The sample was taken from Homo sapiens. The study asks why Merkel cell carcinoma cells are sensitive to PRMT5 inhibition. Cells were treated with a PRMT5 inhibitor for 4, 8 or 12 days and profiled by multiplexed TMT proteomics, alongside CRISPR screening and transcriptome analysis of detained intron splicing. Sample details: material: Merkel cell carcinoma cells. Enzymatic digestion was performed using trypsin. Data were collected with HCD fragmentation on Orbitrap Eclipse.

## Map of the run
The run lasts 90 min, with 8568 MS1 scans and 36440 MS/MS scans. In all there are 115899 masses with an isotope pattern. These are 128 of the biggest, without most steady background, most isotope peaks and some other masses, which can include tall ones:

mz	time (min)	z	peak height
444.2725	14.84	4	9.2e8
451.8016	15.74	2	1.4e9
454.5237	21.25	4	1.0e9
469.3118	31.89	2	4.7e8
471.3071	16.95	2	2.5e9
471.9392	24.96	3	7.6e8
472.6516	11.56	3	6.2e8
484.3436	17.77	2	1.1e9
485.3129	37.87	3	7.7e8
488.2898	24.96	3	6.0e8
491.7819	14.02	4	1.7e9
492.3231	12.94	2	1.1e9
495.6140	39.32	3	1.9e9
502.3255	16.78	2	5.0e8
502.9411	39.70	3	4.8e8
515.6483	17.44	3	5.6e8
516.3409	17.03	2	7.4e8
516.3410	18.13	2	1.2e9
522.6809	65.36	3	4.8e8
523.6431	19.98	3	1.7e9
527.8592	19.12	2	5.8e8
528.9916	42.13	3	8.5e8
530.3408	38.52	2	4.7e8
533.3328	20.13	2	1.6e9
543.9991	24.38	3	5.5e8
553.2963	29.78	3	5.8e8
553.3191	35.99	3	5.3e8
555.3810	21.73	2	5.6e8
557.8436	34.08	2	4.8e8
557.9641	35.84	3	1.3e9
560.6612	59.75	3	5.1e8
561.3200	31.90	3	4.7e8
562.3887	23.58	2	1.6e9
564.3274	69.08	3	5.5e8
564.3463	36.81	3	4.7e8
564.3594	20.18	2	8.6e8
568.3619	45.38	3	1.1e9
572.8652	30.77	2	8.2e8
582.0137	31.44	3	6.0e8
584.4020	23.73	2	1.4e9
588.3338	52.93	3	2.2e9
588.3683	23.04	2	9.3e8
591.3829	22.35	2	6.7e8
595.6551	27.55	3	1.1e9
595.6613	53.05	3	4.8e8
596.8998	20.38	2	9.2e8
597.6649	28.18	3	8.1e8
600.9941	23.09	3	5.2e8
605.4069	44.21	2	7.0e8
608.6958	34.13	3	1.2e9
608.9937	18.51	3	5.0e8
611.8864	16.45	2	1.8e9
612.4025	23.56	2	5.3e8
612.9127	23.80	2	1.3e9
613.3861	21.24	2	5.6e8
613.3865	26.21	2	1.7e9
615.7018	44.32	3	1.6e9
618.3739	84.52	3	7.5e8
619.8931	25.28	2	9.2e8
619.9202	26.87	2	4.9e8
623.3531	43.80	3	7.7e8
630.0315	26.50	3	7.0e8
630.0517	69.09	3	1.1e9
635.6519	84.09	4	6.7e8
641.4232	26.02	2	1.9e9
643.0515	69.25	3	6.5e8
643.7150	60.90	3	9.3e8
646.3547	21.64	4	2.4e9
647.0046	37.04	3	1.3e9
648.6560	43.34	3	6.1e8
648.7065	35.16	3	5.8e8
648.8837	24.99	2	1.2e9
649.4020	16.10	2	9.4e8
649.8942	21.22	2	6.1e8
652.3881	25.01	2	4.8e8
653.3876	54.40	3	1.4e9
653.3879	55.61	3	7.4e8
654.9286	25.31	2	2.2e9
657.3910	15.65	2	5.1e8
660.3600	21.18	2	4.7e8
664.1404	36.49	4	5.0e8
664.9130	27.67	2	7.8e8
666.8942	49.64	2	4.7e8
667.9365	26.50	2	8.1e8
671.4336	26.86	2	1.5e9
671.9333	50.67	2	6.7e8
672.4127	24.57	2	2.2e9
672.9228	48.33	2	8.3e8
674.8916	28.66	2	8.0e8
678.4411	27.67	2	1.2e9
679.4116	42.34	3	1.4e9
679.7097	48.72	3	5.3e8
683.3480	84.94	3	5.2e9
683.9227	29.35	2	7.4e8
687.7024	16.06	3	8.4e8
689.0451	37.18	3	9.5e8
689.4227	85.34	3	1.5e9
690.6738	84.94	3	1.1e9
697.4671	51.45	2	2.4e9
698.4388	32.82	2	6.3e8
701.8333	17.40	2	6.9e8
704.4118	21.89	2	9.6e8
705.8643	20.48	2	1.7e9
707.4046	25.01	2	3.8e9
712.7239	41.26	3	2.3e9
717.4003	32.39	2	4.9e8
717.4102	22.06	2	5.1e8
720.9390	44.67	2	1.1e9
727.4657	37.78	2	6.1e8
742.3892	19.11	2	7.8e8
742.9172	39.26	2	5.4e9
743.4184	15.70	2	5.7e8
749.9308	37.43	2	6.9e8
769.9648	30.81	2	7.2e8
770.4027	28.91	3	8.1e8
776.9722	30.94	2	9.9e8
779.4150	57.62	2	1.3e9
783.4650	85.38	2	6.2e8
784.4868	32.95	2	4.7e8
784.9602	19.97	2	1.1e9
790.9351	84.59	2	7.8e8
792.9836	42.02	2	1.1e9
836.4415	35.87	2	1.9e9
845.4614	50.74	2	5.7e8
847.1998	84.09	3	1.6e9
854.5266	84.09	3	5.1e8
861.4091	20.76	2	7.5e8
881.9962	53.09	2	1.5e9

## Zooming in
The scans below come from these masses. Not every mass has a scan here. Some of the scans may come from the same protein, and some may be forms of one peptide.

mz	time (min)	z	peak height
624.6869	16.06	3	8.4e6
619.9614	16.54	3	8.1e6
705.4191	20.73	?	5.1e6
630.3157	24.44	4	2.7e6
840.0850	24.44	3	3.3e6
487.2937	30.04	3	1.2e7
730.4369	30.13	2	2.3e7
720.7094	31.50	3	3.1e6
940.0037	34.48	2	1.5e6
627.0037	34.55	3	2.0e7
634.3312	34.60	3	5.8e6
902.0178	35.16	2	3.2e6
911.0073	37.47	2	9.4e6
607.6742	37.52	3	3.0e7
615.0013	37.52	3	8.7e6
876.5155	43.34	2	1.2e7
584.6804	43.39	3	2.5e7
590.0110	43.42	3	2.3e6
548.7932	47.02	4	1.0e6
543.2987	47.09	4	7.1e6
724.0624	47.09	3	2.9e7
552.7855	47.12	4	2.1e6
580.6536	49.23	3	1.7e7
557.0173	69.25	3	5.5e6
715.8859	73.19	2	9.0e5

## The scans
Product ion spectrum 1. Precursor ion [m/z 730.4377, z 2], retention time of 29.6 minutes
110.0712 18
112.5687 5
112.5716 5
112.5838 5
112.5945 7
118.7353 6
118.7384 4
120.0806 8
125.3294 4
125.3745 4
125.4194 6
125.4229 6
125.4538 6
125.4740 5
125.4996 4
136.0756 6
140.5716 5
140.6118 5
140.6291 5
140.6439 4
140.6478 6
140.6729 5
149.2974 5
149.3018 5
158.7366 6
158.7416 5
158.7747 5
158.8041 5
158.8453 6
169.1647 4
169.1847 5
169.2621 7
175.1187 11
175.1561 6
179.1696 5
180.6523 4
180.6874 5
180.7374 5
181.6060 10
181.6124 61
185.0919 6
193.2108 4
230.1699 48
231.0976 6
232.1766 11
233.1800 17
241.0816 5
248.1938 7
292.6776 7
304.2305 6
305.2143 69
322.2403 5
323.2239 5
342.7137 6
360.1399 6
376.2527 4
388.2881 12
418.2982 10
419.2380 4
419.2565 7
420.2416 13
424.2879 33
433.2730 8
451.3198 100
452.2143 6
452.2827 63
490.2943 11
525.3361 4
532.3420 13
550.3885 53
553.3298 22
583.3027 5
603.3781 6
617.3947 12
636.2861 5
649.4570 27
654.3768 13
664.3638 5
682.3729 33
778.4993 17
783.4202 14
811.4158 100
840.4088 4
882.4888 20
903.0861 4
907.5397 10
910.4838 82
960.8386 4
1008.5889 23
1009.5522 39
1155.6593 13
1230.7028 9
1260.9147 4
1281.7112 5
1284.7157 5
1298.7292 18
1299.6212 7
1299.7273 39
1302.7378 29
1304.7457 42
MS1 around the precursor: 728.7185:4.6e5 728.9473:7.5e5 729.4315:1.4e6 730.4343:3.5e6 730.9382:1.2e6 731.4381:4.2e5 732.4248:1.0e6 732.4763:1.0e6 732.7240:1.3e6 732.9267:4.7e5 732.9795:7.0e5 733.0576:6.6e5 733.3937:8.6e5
Annotated peaks:
ion	m/z
y1 +K(tmtpro)	451.3198
y2 +V	550.3885
y3 +V	649.4570
y4 +E	778.4993
y5 +E	907.5397
y6 +T	1008.5889
b1 +(tmtpro)-F	452.2827
b2 +T	553.3298
b3 +E	682.3729
b4 +E	811.4158
b5 +V	910.4838
b6 +V	1009.5522
b3-H2O	664.3638
a1	424.2879
a2	525.3361
a3	654.3768
a4	783.4202
a5	882.4888
int(TE)	231.0976
int(TEE)	360.1399
Imm-F	120.0806
cleaved tag	305.2143
Possible identities:
1. (tmtpro)-FTEEVVK(tmtpro) | secure, 99%
Protein: 4-trimethylaminobutyraldehyde dehydrogenase (ALDH9A1, P49189)

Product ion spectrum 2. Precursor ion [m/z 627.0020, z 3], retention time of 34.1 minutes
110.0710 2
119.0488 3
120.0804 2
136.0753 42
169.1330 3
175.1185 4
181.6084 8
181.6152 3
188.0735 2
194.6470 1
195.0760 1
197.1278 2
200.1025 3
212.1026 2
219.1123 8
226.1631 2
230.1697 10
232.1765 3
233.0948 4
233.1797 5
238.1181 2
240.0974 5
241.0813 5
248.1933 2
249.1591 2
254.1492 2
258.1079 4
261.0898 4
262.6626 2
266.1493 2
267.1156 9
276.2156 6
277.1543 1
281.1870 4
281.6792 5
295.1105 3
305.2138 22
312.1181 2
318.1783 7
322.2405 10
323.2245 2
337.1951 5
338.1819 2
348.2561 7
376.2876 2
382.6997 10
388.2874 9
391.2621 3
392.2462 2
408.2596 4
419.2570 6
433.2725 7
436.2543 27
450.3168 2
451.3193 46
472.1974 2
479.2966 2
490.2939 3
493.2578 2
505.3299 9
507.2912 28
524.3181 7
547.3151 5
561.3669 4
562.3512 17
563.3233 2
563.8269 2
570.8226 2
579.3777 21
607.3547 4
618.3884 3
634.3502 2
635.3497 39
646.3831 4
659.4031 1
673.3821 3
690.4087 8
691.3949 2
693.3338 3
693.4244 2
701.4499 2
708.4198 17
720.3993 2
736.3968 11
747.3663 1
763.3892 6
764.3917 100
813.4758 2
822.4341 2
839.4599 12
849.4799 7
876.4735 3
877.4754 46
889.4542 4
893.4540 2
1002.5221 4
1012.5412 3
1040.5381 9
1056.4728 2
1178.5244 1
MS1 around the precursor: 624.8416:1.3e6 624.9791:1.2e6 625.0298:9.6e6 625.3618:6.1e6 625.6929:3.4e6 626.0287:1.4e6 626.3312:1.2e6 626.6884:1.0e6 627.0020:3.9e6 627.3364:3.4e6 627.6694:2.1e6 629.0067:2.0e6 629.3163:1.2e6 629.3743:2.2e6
Annotated peaks:
ion	m/z
y1 +K(tmtpro)	451.3193
y1++	226.1631
y2 +Q	579.3777
y3 +E	708.4198
y4 +M	839.4599
y5 +Y	1002.5221
b1 +(tmtpro)-M	436.2543
b2 +A	507.2912
b3 +Q	635.3497
b4 +E	764.3917
b5 +L	877.4754
b6 +Y	1040.5381
y2-H2O	561.3669
y2-NH3	562.3512
y2-NH3++	281.6792
y3-H2O	690.4087
y3-NH3	691.3949
y4-NH3	822.4341
b4-NH3	747.3663
a1	408.2596
a2	479.2966
a3	607.3547
a4	736.3968
a5	849.4799
a6	1012.5412
int(AQ)	200.1025
int(ME-CO)	233.0948
int(QE-H2O)	240.0974
int(LY-CO)	249.1591
int(QE)	258.1079
int(ME)	261.0898
int(YM-CO)	267.1156
int(LY)	277.1543
int(YM)	295.1105
Imm-Y	136.0753
cleaved tag	305.2138
Possible identities:
1. (tmtpro)-MAQELYMEQK(tmtpro) | secure, 99%
Protein: Eukaryotic translation initiation factor 3 subunit B (EIF3B, P55884)

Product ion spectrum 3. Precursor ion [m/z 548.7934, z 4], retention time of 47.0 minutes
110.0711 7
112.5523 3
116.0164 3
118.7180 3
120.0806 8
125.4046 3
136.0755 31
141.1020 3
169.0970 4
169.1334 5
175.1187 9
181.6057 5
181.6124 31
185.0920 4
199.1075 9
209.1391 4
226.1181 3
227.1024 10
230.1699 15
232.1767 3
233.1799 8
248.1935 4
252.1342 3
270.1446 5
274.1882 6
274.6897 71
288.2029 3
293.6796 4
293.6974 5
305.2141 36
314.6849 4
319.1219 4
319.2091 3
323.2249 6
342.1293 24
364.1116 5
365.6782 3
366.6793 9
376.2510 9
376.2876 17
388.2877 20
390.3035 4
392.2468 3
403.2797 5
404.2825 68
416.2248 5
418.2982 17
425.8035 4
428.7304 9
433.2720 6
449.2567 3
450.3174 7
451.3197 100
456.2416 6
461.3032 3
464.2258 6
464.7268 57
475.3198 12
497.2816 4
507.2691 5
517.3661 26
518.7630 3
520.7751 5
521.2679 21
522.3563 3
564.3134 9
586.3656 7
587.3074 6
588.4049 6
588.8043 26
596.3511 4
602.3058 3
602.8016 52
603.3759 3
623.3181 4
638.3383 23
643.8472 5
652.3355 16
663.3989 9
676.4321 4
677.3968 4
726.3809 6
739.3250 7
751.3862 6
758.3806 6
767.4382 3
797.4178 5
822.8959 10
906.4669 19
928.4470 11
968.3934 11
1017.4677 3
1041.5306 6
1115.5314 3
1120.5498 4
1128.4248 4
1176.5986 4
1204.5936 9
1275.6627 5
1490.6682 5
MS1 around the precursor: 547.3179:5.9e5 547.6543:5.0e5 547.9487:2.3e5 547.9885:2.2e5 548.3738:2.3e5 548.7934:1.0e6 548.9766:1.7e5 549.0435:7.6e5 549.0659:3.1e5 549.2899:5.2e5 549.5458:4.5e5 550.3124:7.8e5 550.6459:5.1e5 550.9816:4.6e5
Annotated peaks:
ion	m/z
y1 +K(tmtpro)	451.3197
y2++ +P	274.6897
y3 +D	663.3989
y11++	758.3806
b1 +(tmtpro)-V	404.2825
b2 +L	517.3661
b3 +C(cam)	677.3968
b6 +GGD(na)	928.4470
b7 +I	1041.5306
b8 +Y	1204.5936
a1	376.2876
a8	1176.5986
int(PED)	342.1293
Imm-Y	136.0755
cleaved tag	305.2141
Possible identities:
1. (tmtpro)-VLC(cam)GGDIYVPEDPK(tmtpro), carrying a sodium ion in place of a proton (+21.982 Da) at an undetermined site | probable, 90%
Protein: 4-trimethylaminobutyraldehyde dehydrogenase (ALDH9A1, P49189)

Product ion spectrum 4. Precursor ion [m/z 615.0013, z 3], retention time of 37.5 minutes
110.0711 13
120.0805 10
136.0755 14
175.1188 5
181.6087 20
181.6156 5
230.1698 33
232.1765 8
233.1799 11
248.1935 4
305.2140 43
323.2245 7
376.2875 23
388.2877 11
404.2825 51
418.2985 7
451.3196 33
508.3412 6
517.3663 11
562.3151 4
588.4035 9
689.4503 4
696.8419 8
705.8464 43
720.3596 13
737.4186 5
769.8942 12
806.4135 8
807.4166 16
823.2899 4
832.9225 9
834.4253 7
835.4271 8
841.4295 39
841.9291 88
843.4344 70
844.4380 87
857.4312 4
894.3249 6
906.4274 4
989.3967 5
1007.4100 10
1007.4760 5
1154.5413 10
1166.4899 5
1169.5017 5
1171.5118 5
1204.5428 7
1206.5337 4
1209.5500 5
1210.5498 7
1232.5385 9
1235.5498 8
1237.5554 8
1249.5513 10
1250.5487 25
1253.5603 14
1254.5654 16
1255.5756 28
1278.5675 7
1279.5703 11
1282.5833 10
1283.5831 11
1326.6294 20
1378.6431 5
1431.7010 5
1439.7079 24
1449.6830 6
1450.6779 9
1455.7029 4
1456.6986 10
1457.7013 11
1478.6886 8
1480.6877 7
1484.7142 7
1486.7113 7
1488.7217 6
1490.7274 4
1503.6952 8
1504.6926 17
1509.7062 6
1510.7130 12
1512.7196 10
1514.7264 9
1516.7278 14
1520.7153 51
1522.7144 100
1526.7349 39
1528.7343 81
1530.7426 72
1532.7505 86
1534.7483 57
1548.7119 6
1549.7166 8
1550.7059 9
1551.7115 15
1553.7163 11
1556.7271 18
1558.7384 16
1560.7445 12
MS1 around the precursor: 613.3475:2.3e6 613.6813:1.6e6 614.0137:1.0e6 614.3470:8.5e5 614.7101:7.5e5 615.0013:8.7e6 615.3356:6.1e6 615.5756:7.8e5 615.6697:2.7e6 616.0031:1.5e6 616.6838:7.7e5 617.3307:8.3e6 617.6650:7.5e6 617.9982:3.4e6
Annotated peaks:
ion	m/z
y1 +K(tmtpro)	451.3196
y5	906.4274
y6 +T	1007.4760
y7 +F	1154.5413
y9 +AT	1326.6294
y10 +I	1439.7079
y10++	720.3596
b1 +(tmtpro)-V	404.2825
b2 +I	517.3663
b3 +A	588.4035
b4 +T	689.4503
a1	376.2875
Imm-F	120.0805
cleaved tag	305.2140
Possible identities:
1. (tmtpro)-VIATFTC(cam)SGEK(tmtpro) and a sodium ion in place of a proton (+21.982 Da), position not fixed by the fragments | uncertain, 40%
Protein: 4-trimethylaminobutyraldehyde dehydrogenase (ALDH9A1, P49189), if the peptide is right

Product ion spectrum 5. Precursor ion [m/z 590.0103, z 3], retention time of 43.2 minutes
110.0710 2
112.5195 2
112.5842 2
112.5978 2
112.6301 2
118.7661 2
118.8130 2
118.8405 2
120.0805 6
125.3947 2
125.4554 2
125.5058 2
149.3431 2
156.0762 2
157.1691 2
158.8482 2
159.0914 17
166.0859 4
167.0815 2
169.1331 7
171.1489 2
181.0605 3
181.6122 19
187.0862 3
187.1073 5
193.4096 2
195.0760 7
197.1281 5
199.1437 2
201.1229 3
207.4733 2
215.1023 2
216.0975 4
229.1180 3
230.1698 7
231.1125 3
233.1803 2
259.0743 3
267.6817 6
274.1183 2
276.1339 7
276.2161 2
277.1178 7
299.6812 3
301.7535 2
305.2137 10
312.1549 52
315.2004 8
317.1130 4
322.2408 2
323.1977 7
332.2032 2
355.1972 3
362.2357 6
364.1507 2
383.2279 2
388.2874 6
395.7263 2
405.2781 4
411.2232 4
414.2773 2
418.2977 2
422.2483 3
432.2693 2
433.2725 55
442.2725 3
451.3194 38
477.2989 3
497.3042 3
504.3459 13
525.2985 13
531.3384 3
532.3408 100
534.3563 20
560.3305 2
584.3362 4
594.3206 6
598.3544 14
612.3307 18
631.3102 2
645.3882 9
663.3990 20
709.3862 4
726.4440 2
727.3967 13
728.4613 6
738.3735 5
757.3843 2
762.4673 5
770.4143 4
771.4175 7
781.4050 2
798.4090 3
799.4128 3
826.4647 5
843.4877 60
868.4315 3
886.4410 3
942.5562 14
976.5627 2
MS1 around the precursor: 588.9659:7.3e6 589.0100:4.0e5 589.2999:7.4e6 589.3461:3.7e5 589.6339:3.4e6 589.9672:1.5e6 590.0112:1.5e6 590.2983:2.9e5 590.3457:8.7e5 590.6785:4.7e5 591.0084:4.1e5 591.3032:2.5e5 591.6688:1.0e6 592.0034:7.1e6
Annotated peaks:
ion	m/z
y1 +K(tmtpro)	451.3194
y2 +M(ox)	598.3544
y2++	299.6812
y3 +E	727.3967
y4 +V	826.4647
b1 +(tmtpro)-Q	433.2725
b2 +V	532.3408
b4 +PV	728.4613
b5 +D	843.4877
b6 +V	942.5562
y2-CH4SO	534.3563
y2-CH4SO++	267.6817
y3-CH4SO	663.3990
y3-H2O	709.3862
y3-H2O++	355.1972
y4-CH4SO	762.4673
y6-CH4SO	976.5627
a1	405.2781
a2	504.3459
prec-NH3+++	584.3362
int(VP-CO)	169.1331
int(VV-CO)	171.1489
int(VD-CO)	187.1073
int(VP)	197.1281
int(VV)	199.1437
int(VE-CO)	201.1229
int(VD)	215.1023
int(VE)	229.1180
int(PVD)	312.1549
int(VPVD)	411.2232
cleaved tag	305.2137
Possible identities:
1. (tmtpro)-QVPVDVVEM(ox)K(tmtpro) | secure, 99%
Protein: Eukaryotic translation initiation factor 3 subunit B (EIF3B, P55884)

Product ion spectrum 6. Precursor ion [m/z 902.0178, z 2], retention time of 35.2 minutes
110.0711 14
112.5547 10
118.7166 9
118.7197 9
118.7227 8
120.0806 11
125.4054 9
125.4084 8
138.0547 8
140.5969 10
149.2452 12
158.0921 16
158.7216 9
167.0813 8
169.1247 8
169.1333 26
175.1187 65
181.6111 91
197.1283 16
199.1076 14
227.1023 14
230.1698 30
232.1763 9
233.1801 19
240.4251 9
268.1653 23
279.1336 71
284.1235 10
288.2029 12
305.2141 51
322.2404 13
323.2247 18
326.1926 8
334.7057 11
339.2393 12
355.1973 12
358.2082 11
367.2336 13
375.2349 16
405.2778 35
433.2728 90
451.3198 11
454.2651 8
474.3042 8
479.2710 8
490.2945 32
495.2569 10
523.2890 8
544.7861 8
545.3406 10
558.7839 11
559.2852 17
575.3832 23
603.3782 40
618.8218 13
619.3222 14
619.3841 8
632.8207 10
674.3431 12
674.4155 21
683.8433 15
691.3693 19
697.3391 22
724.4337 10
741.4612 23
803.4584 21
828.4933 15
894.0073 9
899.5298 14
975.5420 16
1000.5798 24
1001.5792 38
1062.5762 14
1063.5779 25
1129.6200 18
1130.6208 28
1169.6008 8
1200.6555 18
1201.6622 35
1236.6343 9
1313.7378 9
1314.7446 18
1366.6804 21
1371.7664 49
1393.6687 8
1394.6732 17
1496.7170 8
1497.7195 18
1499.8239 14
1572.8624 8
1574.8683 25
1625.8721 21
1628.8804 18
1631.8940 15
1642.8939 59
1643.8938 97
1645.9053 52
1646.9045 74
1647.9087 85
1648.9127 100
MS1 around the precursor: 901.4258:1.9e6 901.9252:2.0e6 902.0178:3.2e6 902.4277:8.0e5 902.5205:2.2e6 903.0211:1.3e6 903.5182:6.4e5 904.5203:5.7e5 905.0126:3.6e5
Annotated peaks:
ion	m/z
y1 +R	175.1187
y2 +L	288.2029
y3 +S	375.2349
y4 +V	474.3042
y5 +A	545.3406
y7 +PV	741.4612
y8 +S	828.4933
y9 +A	899.5298
y10 +T	1000.5798
y11 +E	1129.6200
y12 +A	1200.6555
y13 +L	1313.7378
b1 +(tmtpro)-Q	433.2728
b2 +G	490.2945
b3 +L	603.3782
b4 +A	674.4155
b5 +E	803.4584
b7 +TA	975.5420
b8 +S	1062.5762
y1-NH3	158.0921
y3-NH3	358.2082
y7-NH3	724.4337
a1	405.2778
a3	575.3832
int(PVA)	268.1653
int(ASPV)	355.1973
int(PVAV)	367.2336
int(PVAVS)	454.2651
cleaved tag	305.2141
Possible identities:
1. (tmtpro)-QGLAETASPVAVSLR | secure, 99%
Protein: Pericentriolar material 1 protein (PCM1, Q15154)

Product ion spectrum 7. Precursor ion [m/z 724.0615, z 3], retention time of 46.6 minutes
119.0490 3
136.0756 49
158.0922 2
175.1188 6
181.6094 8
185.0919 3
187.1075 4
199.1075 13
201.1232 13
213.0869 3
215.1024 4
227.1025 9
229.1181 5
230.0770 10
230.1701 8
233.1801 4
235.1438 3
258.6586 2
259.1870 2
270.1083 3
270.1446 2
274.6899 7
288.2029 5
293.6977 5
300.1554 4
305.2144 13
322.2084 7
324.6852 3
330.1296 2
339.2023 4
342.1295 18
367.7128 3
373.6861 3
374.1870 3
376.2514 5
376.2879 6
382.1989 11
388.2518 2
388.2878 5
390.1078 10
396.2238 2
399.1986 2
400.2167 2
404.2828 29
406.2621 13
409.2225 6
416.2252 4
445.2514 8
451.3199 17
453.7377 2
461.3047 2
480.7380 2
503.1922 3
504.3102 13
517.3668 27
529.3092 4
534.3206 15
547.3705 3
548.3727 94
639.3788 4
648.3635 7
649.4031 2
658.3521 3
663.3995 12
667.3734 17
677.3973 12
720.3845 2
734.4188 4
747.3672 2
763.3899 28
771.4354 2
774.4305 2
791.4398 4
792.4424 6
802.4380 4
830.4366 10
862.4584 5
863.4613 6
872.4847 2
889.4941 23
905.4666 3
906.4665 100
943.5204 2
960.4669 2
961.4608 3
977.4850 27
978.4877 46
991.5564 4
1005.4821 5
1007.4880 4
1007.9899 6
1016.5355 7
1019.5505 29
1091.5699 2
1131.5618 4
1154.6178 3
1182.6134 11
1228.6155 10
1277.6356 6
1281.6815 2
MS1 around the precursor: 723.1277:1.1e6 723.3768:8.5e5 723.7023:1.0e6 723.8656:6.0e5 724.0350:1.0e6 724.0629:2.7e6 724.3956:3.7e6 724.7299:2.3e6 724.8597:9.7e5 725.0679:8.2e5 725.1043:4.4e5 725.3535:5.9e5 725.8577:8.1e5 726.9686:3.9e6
Against scan 3, the neutral mass is about 21.98 Da lighter. The peaks in common include scan 3's b1, b2, b3, y1, y2++ and y3. Moved by the same mass: that scan's b6 to 906.4665, b7 to 1019.5505, b8 to 1182.6134.
Annotated peaks:
ion	m/z
y1 +K(tmtpro)	451.3199
y2 +P	548.3727
y2++	274.6899
y3 +D	663.3995
y4 +E	792.4424
y5 +P	889.4941
y5++	445.2514
b1 +(tmtpro)-V	404.2828
b2 +L	517.3668
b3 +C(cam)	677.3973
b4 +G	734.4188
b5 +G	791.4398
b6 +D	906.4665
b7 +I	1019.5505
b8 +Y	1182.6134
b9 +V	1281.6815
y4-H2O	774.4305
a1	376.2879
a3	649.4031
a7	991.5564
a8	1154.6178
int(DP-CO)	185.0919
int(PE-CO)	199.1075
int(DI-CO)	201.1232
int(DP)	213.0869
int(PE)	227.1025
int(DI)	229.1181
int(GGD)	230.0770
int(PED)	342.1295
int(C(cam)GGD)	390.1078
Imm-Y	136.0756
cleaved tag	305.2144
Possible identities:
1. (tmtpro)-VLC(cam)GGDIYVPEDPK(tmtpro) | secure, 99%
Protein: 4-trimethylaminobutyraldehyde dehydrogenase (ALDH9A1, P49189)

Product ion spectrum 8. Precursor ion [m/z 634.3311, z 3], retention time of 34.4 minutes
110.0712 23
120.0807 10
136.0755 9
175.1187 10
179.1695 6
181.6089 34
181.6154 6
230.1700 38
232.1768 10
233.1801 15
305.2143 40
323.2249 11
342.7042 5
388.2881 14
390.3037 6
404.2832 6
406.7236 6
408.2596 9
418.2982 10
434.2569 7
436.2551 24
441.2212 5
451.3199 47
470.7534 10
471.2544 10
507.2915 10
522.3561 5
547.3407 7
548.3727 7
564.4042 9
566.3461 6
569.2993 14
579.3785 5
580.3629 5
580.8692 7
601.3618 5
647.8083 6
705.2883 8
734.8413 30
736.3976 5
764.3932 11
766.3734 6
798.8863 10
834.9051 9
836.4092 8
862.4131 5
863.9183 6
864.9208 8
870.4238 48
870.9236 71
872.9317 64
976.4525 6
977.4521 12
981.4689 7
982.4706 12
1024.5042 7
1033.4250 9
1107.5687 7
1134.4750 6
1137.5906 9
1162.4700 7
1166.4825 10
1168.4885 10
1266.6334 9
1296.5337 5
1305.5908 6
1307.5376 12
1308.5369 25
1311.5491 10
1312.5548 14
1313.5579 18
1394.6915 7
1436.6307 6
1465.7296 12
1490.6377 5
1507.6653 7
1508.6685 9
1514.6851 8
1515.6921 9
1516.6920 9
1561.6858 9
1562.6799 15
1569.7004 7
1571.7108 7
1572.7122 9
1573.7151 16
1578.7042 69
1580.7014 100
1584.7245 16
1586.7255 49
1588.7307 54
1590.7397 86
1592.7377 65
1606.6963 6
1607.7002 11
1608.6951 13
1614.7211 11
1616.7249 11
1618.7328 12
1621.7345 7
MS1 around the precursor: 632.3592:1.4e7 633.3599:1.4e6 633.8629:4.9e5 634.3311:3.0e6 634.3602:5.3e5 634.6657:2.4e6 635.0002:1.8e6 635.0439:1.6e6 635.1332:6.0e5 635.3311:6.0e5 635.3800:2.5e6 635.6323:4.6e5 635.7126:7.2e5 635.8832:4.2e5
Annotated peaks:
ion	m/z
y1 +K(tmtpro)	451.3199
y2 +Q	579.3785
y5 +YME(na)	1024.5042
y6 +L	1137.5906
y6++	569.2993
y7 +E	1266.6334
y8 +Q	1394.6915
y9 +A	1465.7296
b1 +(tmtpro)-M	436.2551
b2 +A	507.2915
b4 +QE	764.3932
b8-NH3	1305.5908
a1	408.2596
a4	736.3976
Imm-Y	136.0755
cleaved tag	305.2143
Possible identities:
1. (tmtpro)-MAQELYMEQK(tmtpro) with a sodium ion in place of a proton (+21.982 Da); the site is not settled | uncertain, 40%
Protein: Eukaryotic translation initiation factor 3 subunit B (EIF3B, P55884), if the peptide is right

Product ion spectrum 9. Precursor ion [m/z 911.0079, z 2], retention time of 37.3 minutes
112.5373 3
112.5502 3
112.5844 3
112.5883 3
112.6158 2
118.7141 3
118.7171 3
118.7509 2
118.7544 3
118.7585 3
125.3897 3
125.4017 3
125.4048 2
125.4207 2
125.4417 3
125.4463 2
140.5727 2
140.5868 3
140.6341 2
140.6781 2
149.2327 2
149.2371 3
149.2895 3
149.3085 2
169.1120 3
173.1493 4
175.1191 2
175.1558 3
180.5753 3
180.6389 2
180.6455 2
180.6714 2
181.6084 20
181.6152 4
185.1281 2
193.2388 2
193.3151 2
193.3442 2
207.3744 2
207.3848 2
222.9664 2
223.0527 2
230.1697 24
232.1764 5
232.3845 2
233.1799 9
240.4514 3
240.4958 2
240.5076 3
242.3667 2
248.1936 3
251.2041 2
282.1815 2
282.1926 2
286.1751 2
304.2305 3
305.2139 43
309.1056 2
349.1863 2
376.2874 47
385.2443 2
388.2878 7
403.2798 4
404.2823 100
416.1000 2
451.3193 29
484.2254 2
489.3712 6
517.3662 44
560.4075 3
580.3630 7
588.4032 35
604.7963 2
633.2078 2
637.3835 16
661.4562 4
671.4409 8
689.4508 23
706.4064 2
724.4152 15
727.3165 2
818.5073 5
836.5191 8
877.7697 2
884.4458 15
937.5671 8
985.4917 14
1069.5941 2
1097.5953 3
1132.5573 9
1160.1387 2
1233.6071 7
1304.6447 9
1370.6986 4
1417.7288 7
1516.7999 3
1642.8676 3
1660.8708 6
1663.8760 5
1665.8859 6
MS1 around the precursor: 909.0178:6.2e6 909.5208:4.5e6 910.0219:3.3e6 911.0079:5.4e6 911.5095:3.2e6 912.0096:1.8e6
Annotated peaks:
ion	m/z
y1 +K(tmtpro)	451.3193
y2 +E	580.3630
y3 +G	637.3835
y4 +S	724.4152
y5 +C(cam)	884.4458
y6 +T	985.4917
y7 +F	1132.5573
y8 +T	1233.6071
y9 +A	1304.6447
y10 +I	1417.7288
b1 +(tmtpro)-V	404.2823
b2 +I	517.3662
b3 +A	588.4032
b4 +T	689.4508
b5 +F	836.5191
b6 +T	937.5671
b7 +C(cam)	1097.5953
b10 +SGE	1370.6986
y4-H2O	706.4064
b4-H2O	671.4409
b5-H2O	818.5073
a1	376.2874
a2	489.3712
a3	560.4075
a4	661.4562
int(IA)	185.1281
int(IAT)	286.1751
cleaved tag	305.2139
Possible identities:
1. (tmtpro)-VIATFTC(cam)SGEK(tmtpro) | secure, 99%
Protein: 4-trimethylaminobutyraldehyde dehydrogenase (ALDH9A1, P49189)

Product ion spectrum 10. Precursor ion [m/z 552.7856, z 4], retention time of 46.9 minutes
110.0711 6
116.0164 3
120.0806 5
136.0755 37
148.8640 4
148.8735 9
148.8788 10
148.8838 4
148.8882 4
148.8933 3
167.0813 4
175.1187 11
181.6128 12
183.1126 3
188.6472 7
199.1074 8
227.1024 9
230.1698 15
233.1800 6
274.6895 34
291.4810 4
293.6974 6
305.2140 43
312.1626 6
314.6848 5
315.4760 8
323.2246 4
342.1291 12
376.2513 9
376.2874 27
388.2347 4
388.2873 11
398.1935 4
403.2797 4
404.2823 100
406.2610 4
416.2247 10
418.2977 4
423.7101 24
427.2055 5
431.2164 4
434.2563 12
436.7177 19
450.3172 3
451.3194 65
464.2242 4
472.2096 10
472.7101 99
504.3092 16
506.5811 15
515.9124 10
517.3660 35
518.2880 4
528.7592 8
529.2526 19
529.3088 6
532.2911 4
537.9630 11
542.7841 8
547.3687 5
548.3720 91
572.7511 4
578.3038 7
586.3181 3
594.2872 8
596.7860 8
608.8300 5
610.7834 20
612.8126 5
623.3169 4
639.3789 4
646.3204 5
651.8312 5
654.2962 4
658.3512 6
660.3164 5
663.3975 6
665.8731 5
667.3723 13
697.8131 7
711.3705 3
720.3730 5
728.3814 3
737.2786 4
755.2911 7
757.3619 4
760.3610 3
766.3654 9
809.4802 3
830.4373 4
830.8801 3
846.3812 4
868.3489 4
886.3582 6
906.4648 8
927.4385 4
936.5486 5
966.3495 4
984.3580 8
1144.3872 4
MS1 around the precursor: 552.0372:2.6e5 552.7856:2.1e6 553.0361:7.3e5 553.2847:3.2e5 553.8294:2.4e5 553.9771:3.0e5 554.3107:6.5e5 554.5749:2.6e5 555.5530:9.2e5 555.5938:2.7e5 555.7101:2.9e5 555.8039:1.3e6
Annotated peaks: none
Possible identities: no peptide assigned

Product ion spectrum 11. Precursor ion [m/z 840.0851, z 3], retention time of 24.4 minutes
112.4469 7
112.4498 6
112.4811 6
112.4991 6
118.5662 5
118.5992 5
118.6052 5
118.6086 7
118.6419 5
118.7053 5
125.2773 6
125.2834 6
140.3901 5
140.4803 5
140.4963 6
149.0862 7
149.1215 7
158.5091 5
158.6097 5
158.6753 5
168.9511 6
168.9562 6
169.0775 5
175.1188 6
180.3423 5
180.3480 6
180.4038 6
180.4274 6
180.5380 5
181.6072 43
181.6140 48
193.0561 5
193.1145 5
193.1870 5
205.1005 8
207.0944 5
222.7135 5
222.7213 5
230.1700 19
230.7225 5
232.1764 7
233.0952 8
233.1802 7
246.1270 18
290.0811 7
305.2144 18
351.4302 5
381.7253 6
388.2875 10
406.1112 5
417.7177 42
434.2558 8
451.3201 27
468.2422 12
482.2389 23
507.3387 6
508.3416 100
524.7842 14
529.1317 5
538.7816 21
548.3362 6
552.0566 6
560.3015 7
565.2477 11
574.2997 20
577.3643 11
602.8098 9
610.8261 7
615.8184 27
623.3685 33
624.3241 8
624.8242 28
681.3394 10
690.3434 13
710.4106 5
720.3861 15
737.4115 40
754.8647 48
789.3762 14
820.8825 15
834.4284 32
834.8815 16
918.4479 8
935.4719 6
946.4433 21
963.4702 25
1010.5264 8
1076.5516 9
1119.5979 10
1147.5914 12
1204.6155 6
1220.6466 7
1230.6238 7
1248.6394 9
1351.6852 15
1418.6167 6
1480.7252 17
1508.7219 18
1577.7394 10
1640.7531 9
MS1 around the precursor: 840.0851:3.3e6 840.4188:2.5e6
Annotated peaks:
ion	m/z
y1 +K(tmtpro)	451.3201
y2 +G	508.3416
y3 +N(deam)	623.3685
y4 +N	737.4115
y6 +C(cam)I	1010.5264
b1 +(tmtpro)-E	434.2558
b4 +RED	834.4284
b4++	417.7177
b5 +E	963.4702
b5++	482.2389
b6 +I	1076.5516
b6++	538.7816
b7 +A	1147.5914
b7++	574.2997
b8 +T	1248.6394
b8++	624.8242
b9++ +M	690.3434
b10 +E	1508.7219
b10++	754.8647
b11++ +C(cam)	834.8815
y4-NH3	720.3861
b5-NH3	946.4433
b8-H2O	1230.6238
b8-H2O++	615.8184
b9-H2O++	681.3394
a5	935.4719
a7	1119.5979
a8	1220.6466
a10	1480.7252
int(TM-CO)	205.1005
int(TM)	233.0952
int(EC(cam))	290.0811
cleaved tag	305.2144
Possible identities:
1. (tmtpro)-EREDEIATMEC(cam)INN(deam)GK(tmtpro) | secure, 99%
Protein: 4-trimethylaminobutyraldehyde dehydrogenase (ALDH9A1, P49189)

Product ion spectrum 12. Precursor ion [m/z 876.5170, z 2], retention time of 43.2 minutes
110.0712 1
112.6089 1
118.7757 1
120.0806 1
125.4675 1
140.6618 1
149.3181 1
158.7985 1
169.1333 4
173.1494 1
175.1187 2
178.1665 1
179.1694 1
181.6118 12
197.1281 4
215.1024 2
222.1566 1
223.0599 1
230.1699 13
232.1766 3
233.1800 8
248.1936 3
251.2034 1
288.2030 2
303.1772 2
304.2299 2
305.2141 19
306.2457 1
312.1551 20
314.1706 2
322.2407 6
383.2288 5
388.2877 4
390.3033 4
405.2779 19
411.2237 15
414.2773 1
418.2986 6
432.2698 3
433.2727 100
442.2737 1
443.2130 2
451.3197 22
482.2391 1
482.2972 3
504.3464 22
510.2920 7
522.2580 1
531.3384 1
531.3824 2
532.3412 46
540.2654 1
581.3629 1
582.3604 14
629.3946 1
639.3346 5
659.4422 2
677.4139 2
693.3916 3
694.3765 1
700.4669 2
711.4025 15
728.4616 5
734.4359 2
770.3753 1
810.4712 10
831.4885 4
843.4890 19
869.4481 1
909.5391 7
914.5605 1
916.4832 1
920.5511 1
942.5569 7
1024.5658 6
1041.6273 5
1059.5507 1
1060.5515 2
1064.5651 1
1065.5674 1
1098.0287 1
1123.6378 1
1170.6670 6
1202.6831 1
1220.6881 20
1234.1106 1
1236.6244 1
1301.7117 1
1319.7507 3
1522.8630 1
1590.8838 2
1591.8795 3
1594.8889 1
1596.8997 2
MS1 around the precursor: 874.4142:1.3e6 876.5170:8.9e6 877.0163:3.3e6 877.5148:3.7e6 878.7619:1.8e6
Compared with scan 5, the neutral mass is about 15.99 Da lighter. Shared peaks include that scan's b1, b2, b4, b5, b6 and y1. Moved by the same mass: that scan's y2 to 582.3604, y3 to 711.4025, y4 to 810.4712.
Annotated peaks:
ion	m/z
y1 +K(tmtpro)	451.3197
y2 +M	582.3604
y3 +E	711.4025
y4 +V	810.4712
y5 +V	909.5391
y6 +D	1024.5658
y7 +V	1123.6378
y8 +P	1220.6881
y9 +V	1319.7507
b1 +(tmtpro)-Q	433.2727
b2 +V	532.3412
b3 +P	629.3946
b4 +V	728.4616
b5 +D	843.4890
b6 +V	942.5569
b7 +V	1041.6273
b8 +E	1170.6670
b9 +M	1301.7117
y3-H2O	693.3916
y3-NH3	694.3765
y8-H2O	1202.6831
a1	405.2779
a2	504.3464
a4	700.4669
a6	914.5605
int(VP-CO)	169.1333
int(VP)	197.1281
int(VD)	215.1024
int(PVD)	312.1551
int(VDV)	314.1706
int(VPVD)	411.2237
int(DVVE)	443.2130
int(PVDVV)	510.2920
int(PVDVVE)	639.3346
cleaved tag	305.2141
Possible identities:
1. (tmtpro)-QVPVDVVEMK(tmtpro) | secure, 99%
Protein: Eukaryotic translation initiation factor 3 subunit B (EIF3B, P55884)

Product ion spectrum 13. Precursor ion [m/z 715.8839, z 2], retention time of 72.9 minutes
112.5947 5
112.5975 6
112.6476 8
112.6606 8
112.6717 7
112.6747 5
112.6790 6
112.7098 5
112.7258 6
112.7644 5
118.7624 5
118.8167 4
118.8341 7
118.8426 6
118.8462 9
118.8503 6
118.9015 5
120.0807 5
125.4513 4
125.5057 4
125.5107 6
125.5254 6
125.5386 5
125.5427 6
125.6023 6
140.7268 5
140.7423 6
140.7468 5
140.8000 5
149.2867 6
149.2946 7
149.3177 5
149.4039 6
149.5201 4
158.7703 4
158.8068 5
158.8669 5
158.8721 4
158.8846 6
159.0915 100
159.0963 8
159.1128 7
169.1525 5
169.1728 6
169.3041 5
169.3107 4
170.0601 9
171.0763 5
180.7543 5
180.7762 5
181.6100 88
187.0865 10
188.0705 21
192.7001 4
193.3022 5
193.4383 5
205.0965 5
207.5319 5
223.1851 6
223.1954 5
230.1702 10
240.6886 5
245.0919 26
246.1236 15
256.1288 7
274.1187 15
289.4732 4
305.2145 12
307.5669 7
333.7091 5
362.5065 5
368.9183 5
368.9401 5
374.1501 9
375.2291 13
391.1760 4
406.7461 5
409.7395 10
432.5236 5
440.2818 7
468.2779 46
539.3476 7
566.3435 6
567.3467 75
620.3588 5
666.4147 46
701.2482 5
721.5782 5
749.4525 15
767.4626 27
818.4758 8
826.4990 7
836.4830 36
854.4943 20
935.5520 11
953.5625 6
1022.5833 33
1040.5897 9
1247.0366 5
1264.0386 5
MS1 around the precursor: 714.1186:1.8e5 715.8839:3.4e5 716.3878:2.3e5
Annotated peaks:
ion	m/z
y1 +W	205.0965
y2 +W	391.1760
b1 +(tmtpro)-Y	468.2779
b2 +V	567.3467
b3 +V	666.4147
b4 +T	767.4626
b5 +S	854.4943
b6 +V	953.5625
b7 +S	1040.5897
y1-H2O	187.0865
b4-H2O	749.4525
b5-H2O	836.4830
b6-H2O	935.5520
b7-H2O	1022.5833
a1	440.2818
a2	539.3476
a5	826.4990
int(SW-CO)	246.1236
int(SW)	274.1187
Imm-W	159.0915
cleaved tag	305.2145
Possible identities:
1. (tmtpro)-YVVTSVSWW | secure, 99%
Protein: Eukaryotic translation initiation factor 3 subunit B (EIF3B, P55884)

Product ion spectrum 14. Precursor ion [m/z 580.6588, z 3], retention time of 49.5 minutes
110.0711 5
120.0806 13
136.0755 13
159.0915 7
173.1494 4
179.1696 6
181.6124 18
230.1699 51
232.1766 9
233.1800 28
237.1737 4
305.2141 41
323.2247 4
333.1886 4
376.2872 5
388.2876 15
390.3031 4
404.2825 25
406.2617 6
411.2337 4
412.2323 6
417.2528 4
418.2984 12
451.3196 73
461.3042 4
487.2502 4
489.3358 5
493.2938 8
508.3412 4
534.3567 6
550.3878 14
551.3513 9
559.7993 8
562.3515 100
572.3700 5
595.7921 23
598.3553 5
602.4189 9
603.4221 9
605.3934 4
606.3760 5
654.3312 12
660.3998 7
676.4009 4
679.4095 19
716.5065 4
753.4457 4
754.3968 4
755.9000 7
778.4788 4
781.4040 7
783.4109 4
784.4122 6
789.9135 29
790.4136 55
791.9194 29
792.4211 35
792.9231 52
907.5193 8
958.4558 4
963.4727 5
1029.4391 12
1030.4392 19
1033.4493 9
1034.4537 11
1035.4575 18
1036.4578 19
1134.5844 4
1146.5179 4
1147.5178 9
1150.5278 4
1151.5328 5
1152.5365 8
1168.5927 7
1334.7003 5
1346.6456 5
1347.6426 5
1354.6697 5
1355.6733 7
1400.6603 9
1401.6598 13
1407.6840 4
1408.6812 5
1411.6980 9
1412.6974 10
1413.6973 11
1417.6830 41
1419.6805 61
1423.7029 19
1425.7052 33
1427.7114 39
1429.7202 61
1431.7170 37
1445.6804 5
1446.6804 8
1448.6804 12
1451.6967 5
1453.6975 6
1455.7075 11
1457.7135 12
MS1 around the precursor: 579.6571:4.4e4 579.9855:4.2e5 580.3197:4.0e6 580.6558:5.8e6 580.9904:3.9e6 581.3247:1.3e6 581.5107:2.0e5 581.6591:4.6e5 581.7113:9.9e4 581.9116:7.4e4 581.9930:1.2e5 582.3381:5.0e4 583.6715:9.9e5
Annotated peaks:
ion	m/z
y1 +K(tmtpro)	451.3196
y2 +V	550.3878
y6	1134.5844
y8 +SI	1334.7003
b1 +(tmtpro)-T	406.2617
b2 +S	493.2938
b3 +I	606.3760
b4 +F	753.4457
y4-NH3	784.4122
Imm-F	120.0806
Imm-W	159.0915
cleaved tag	305.2141
Possible identities:
1. (tmtpro)-TSIFWNDVK(tmtpro) + a sodium ion in place of a proton (+21.982 Da) (site open) | uncertain, 40%
Protein: Eukaryotic translation initiation factor 3 subunit B (EIF3B, P55884), if the peptide is right

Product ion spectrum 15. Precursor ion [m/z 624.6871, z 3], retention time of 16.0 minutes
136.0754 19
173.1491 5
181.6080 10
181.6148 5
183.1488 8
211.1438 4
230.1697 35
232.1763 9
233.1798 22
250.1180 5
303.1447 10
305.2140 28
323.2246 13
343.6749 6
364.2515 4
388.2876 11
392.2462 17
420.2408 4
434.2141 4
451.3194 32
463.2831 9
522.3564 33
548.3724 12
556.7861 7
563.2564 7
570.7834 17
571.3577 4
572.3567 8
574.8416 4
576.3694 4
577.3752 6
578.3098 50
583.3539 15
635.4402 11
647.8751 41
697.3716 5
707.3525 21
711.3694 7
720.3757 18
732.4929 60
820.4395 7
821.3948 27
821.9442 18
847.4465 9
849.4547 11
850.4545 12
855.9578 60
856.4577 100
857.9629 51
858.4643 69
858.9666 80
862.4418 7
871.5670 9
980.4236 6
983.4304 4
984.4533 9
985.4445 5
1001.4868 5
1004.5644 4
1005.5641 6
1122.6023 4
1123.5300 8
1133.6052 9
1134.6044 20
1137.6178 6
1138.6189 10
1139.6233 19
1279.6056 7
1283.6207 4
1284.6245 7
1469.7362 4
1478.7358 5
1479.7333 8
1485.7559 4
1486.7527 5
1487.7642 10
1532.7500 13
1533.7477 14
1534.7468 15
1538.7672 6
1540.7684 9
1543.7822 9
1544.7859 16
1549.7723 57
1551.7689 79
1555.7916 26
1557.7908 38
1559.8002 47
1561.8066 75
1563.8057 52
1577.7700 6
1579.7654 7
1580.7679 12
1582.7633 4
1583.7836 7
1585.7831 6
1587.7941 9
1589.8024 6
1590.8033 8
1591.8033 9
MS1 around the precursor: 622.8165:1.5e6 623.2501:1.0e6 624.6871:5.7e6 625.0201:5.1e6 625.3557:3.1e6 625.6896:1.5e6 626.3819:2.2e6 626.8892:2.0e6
Annotated peaks:
ion	m/z
y1 +K(tmtpro)	451.3194
y2 +A	522.3564
y3 +L	635.4402
y4 +P	732.4929
y7++ +NYR	583.3539
y8++ +E	647.8751
b1 +(tmtpro)-S	392.2462
b2 +A	463.2831
b3 +D	578.3098
b4 +E	707.3525
b5 +N	821.3948
b6 +Y	984.4533
b7++ +R	570.7834
b10++ +PLA	711.3694
y5-NH3	871.5670
y7-NH3++	574.8416
b7-NH3	1123.5300
a1	364.2515
int(NYR)	434.2141
int(ENYR)	563.2564
Imm-Y	136.0754
cleaved tag	305.2140
Possible identities:
1. (tmtpro)-SADENYRPLAK(tmtpro) | secure, 99%
Protein: Pericentriolar material 1 protein (PCM1, Q15154)

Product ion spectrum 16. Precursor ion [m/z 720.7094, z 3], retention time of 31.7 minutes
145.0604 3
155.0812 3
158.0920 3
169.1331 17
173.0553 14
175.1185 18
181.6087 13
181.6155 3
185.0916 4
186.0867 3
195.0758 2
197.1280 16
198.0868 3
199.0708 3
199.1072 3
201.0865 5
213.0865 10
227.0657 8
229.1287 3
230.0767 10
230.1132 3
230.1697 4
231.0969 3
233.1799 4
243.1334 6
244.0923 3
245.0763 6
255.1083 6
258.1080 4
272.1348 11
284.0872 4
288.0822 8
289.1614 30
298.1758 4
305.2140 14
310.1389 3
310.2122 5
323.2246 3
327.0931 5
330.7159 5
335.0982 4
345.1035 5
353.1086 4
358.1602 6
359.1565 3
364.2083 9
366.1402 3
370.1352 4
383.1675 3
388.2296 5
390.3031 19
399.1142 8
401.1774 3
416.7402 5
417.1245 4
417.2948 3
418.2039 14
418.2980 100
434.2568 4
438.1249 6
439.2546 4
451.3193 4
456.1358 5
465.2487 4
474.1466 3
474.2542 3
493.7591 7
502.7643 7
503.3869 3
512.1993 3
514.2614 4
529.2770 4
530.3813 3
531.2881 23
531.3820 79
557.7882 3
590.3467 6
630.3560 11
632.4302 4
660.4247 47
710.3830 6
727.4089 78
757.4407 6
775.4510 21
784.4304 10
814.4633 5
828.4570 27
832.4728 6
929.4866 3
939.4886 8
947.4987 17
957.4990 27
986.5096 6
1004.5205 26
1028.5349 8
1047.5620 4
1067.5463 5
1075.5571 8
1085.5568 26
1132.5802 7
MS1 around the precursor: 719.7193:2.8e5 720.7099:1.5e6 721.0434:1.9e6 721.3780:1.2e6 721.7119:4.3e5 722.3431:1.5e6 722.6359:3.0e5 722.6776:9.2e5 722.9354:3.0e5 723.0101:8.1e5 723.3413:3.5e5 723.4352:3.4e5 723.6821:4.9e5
Annotated peaks:
ion	m/z
y1 +R	175.1185
y2 +N	289.1614
y3 +E	418.2039
y4 +I	531.2881
y5 +V	630.3560
y6 +P	727.4089
y6++	364.2083
y7 +T	828.4570
y8 +E	957.4990
y9 +A	1028.5349
y10 +G	1085.5568
b1 +(tmtpro)-I	418.2980
b2 +I	531.3820
b3 +E	660.4247
b4 +D	775.4510
b5 +G	832.4728
b6 +D	947.4987
b7 +G	1004.5205
b8 +A	1075.5571
b9 +G	1132.5802
y1-NH3	158.0920
y2-NH3	272.1348
y3-NH3	401.1774
y4-NH3	514.2614
y6-NH3	710.3830
y8-H2O	939.4886
y10-H2O	1067.5463
b4-H2O	757.4407
b5-H2O	814.4633
b6-H2O	929.4866
b7-H2O	986.5096
a1	390.3031
a2	503.3869
a3	632.4302
a8	1047.5620
int(DG-CO)	145.0604
int(PV-CO)	169.1331
int(DG)	173.0553
int(GAG)	186.0867
int(PV)	197.1280
int(TP)	199.1072
int(AE)	201.0865
int(ET-H2O)	213.0865
int(ED-H2O)	227.0657
int(GDG)	230.0767
int(ET)	231.0969
int(IE)	243.1334
int(EN)	244.0923
int(ED)	245.0763
int(GAE)	258.1080
int(DGD)	288.0822
int(TPV)	298.1758
int(PVI)	310.2122
int(DGDG)	345.1035
int(IED)	358.1602
int(GAET)	359.1565
int(EDGD)	417.1245
int(PVIE)	439.2546
cleaved tag	305.2140
Possible identities:
1. (tmtpro)-IIEDGDGAGAETPVIENR | secure, 99%
Protein: a variant or close relative of Pericentriolar material 1 protein (PCM1, Q15154)

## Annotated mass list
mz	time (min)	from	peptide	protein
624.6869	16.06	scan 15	(tmtpro)-SADENYRPLAK(tmtpro)	PCM1
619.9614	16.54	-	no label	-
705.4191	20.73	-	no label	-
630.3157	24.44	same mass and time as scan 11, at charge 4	(tmtpro)-EREDEIATMEC(cam)INN(deam)GK(tmtpro)	ALDH9A1
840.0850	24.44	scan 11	(tmtpro)-EREDEIATMEC(cam)INN(deam)GK(tmtpro)	ALDH9A1
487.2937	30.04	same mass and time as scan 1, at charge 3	(tmtpro)-FTEEVVK(tmtpro)	ALDH9A1
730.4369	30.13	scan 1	(tmtpro)-FTEEVVK(tmtpro)	ALDH9A1
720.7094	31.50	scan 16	(tmtpro)-IIEDGDGAGAETPVIENR	a variant or close relative of PCM1
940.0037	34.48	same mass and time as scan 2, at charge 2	(tmtpro)-MAQELYMEQK(tmtpro)	EIF3B
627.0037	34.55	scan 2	(tmtpro)-MAQELYMEQK(tmtpro)	EIF3B
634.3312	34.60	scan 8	(tmtpro)-MAQELYMEQK(tmtpro) with a sodium ion in place of a proton (+21.982 Da) (unlocalised) (only a guess)	EIF3B, if the peptide is right
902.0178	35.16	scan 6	(tmtpro)-QGLAETASPVAVSLR	PCM1
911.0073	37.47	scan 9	(tmtpro)-VIATFTC(cam)SGEK(tmtpro)	ALDH9A1
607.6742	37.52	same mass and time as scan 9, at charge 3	(tmtpro)-VIATFTC(cam)SGEK(tmtpro)	ALDH9A1
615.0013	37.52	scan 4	(tmtpro)-VIATFTC(cam)SGEK(tmtpro) with a sodium ion in place of a proton (+21.982 Da); the site is not settled (only a guess)	ALDH9A1, if the peptide is right
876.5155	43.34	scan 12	(tmtpro)-QVPVDVVEMK(tmtpro)	EIF3B
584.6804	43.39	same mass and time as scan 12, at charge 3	(tmtpro)-QVPVDVVEMK(tmtpro)	EIF3B
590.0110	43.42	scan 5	(tmtpro)-QVPVDVVEM(ox)K(tmtpro)	EIF3B
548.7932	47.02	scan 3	(tmtpro)-VLC(cam)GGDIYVPEDPK(tmtpro), carrying a sodium ion in place of a proton (+21.982 Da) at an undetermined site	ALDH9A1
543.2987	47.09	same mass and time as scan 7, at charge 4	(tmtpro)-VLC(cam)GGDIYVPEDPK(tmtpro)	ALDH9A1
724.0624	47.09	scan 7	(tmtpro)-VLC(cam)GGDIYVPEDPK(tmtpro)	ALDH9A1
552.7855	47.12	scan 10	no label	-
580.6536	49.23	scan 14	(tmtpro)-TSIFWNDVK(tmtpro) plus a sodium ion in place of a proton (+21.982 Da), site not determined (only a guess)	EIF3B, if the peptide is right
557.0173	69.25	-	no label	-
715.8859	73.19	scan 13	(tmtpro)-YVVTSVSWW	EIF3B

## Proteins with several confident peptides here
- Scans 1, 3, 7, 9 and 11: 4 peptides of 4-trimethylaminobutyraldehyde dehydrogenase (ALDH9A1, P49189). These scans cover residues 39-49, 86-101, 304-310 and 353-366 of its 494 residues. Scan 4 may belong here too.
- Scans 2, 5, 12 and 13: 3 peptides of Eukaryotic translation initiation factor 3 subunit B (EIF3B, P55884). These scans cover residues 553-562, 665-673 and 763-772 of its 814 residues. Scans 8 and 14 may belong here too.
- Scans 6, 15 and 16: 3 peptides of Pericentriolar material 1 protein (PCM1, Q15154) or of its close relatives.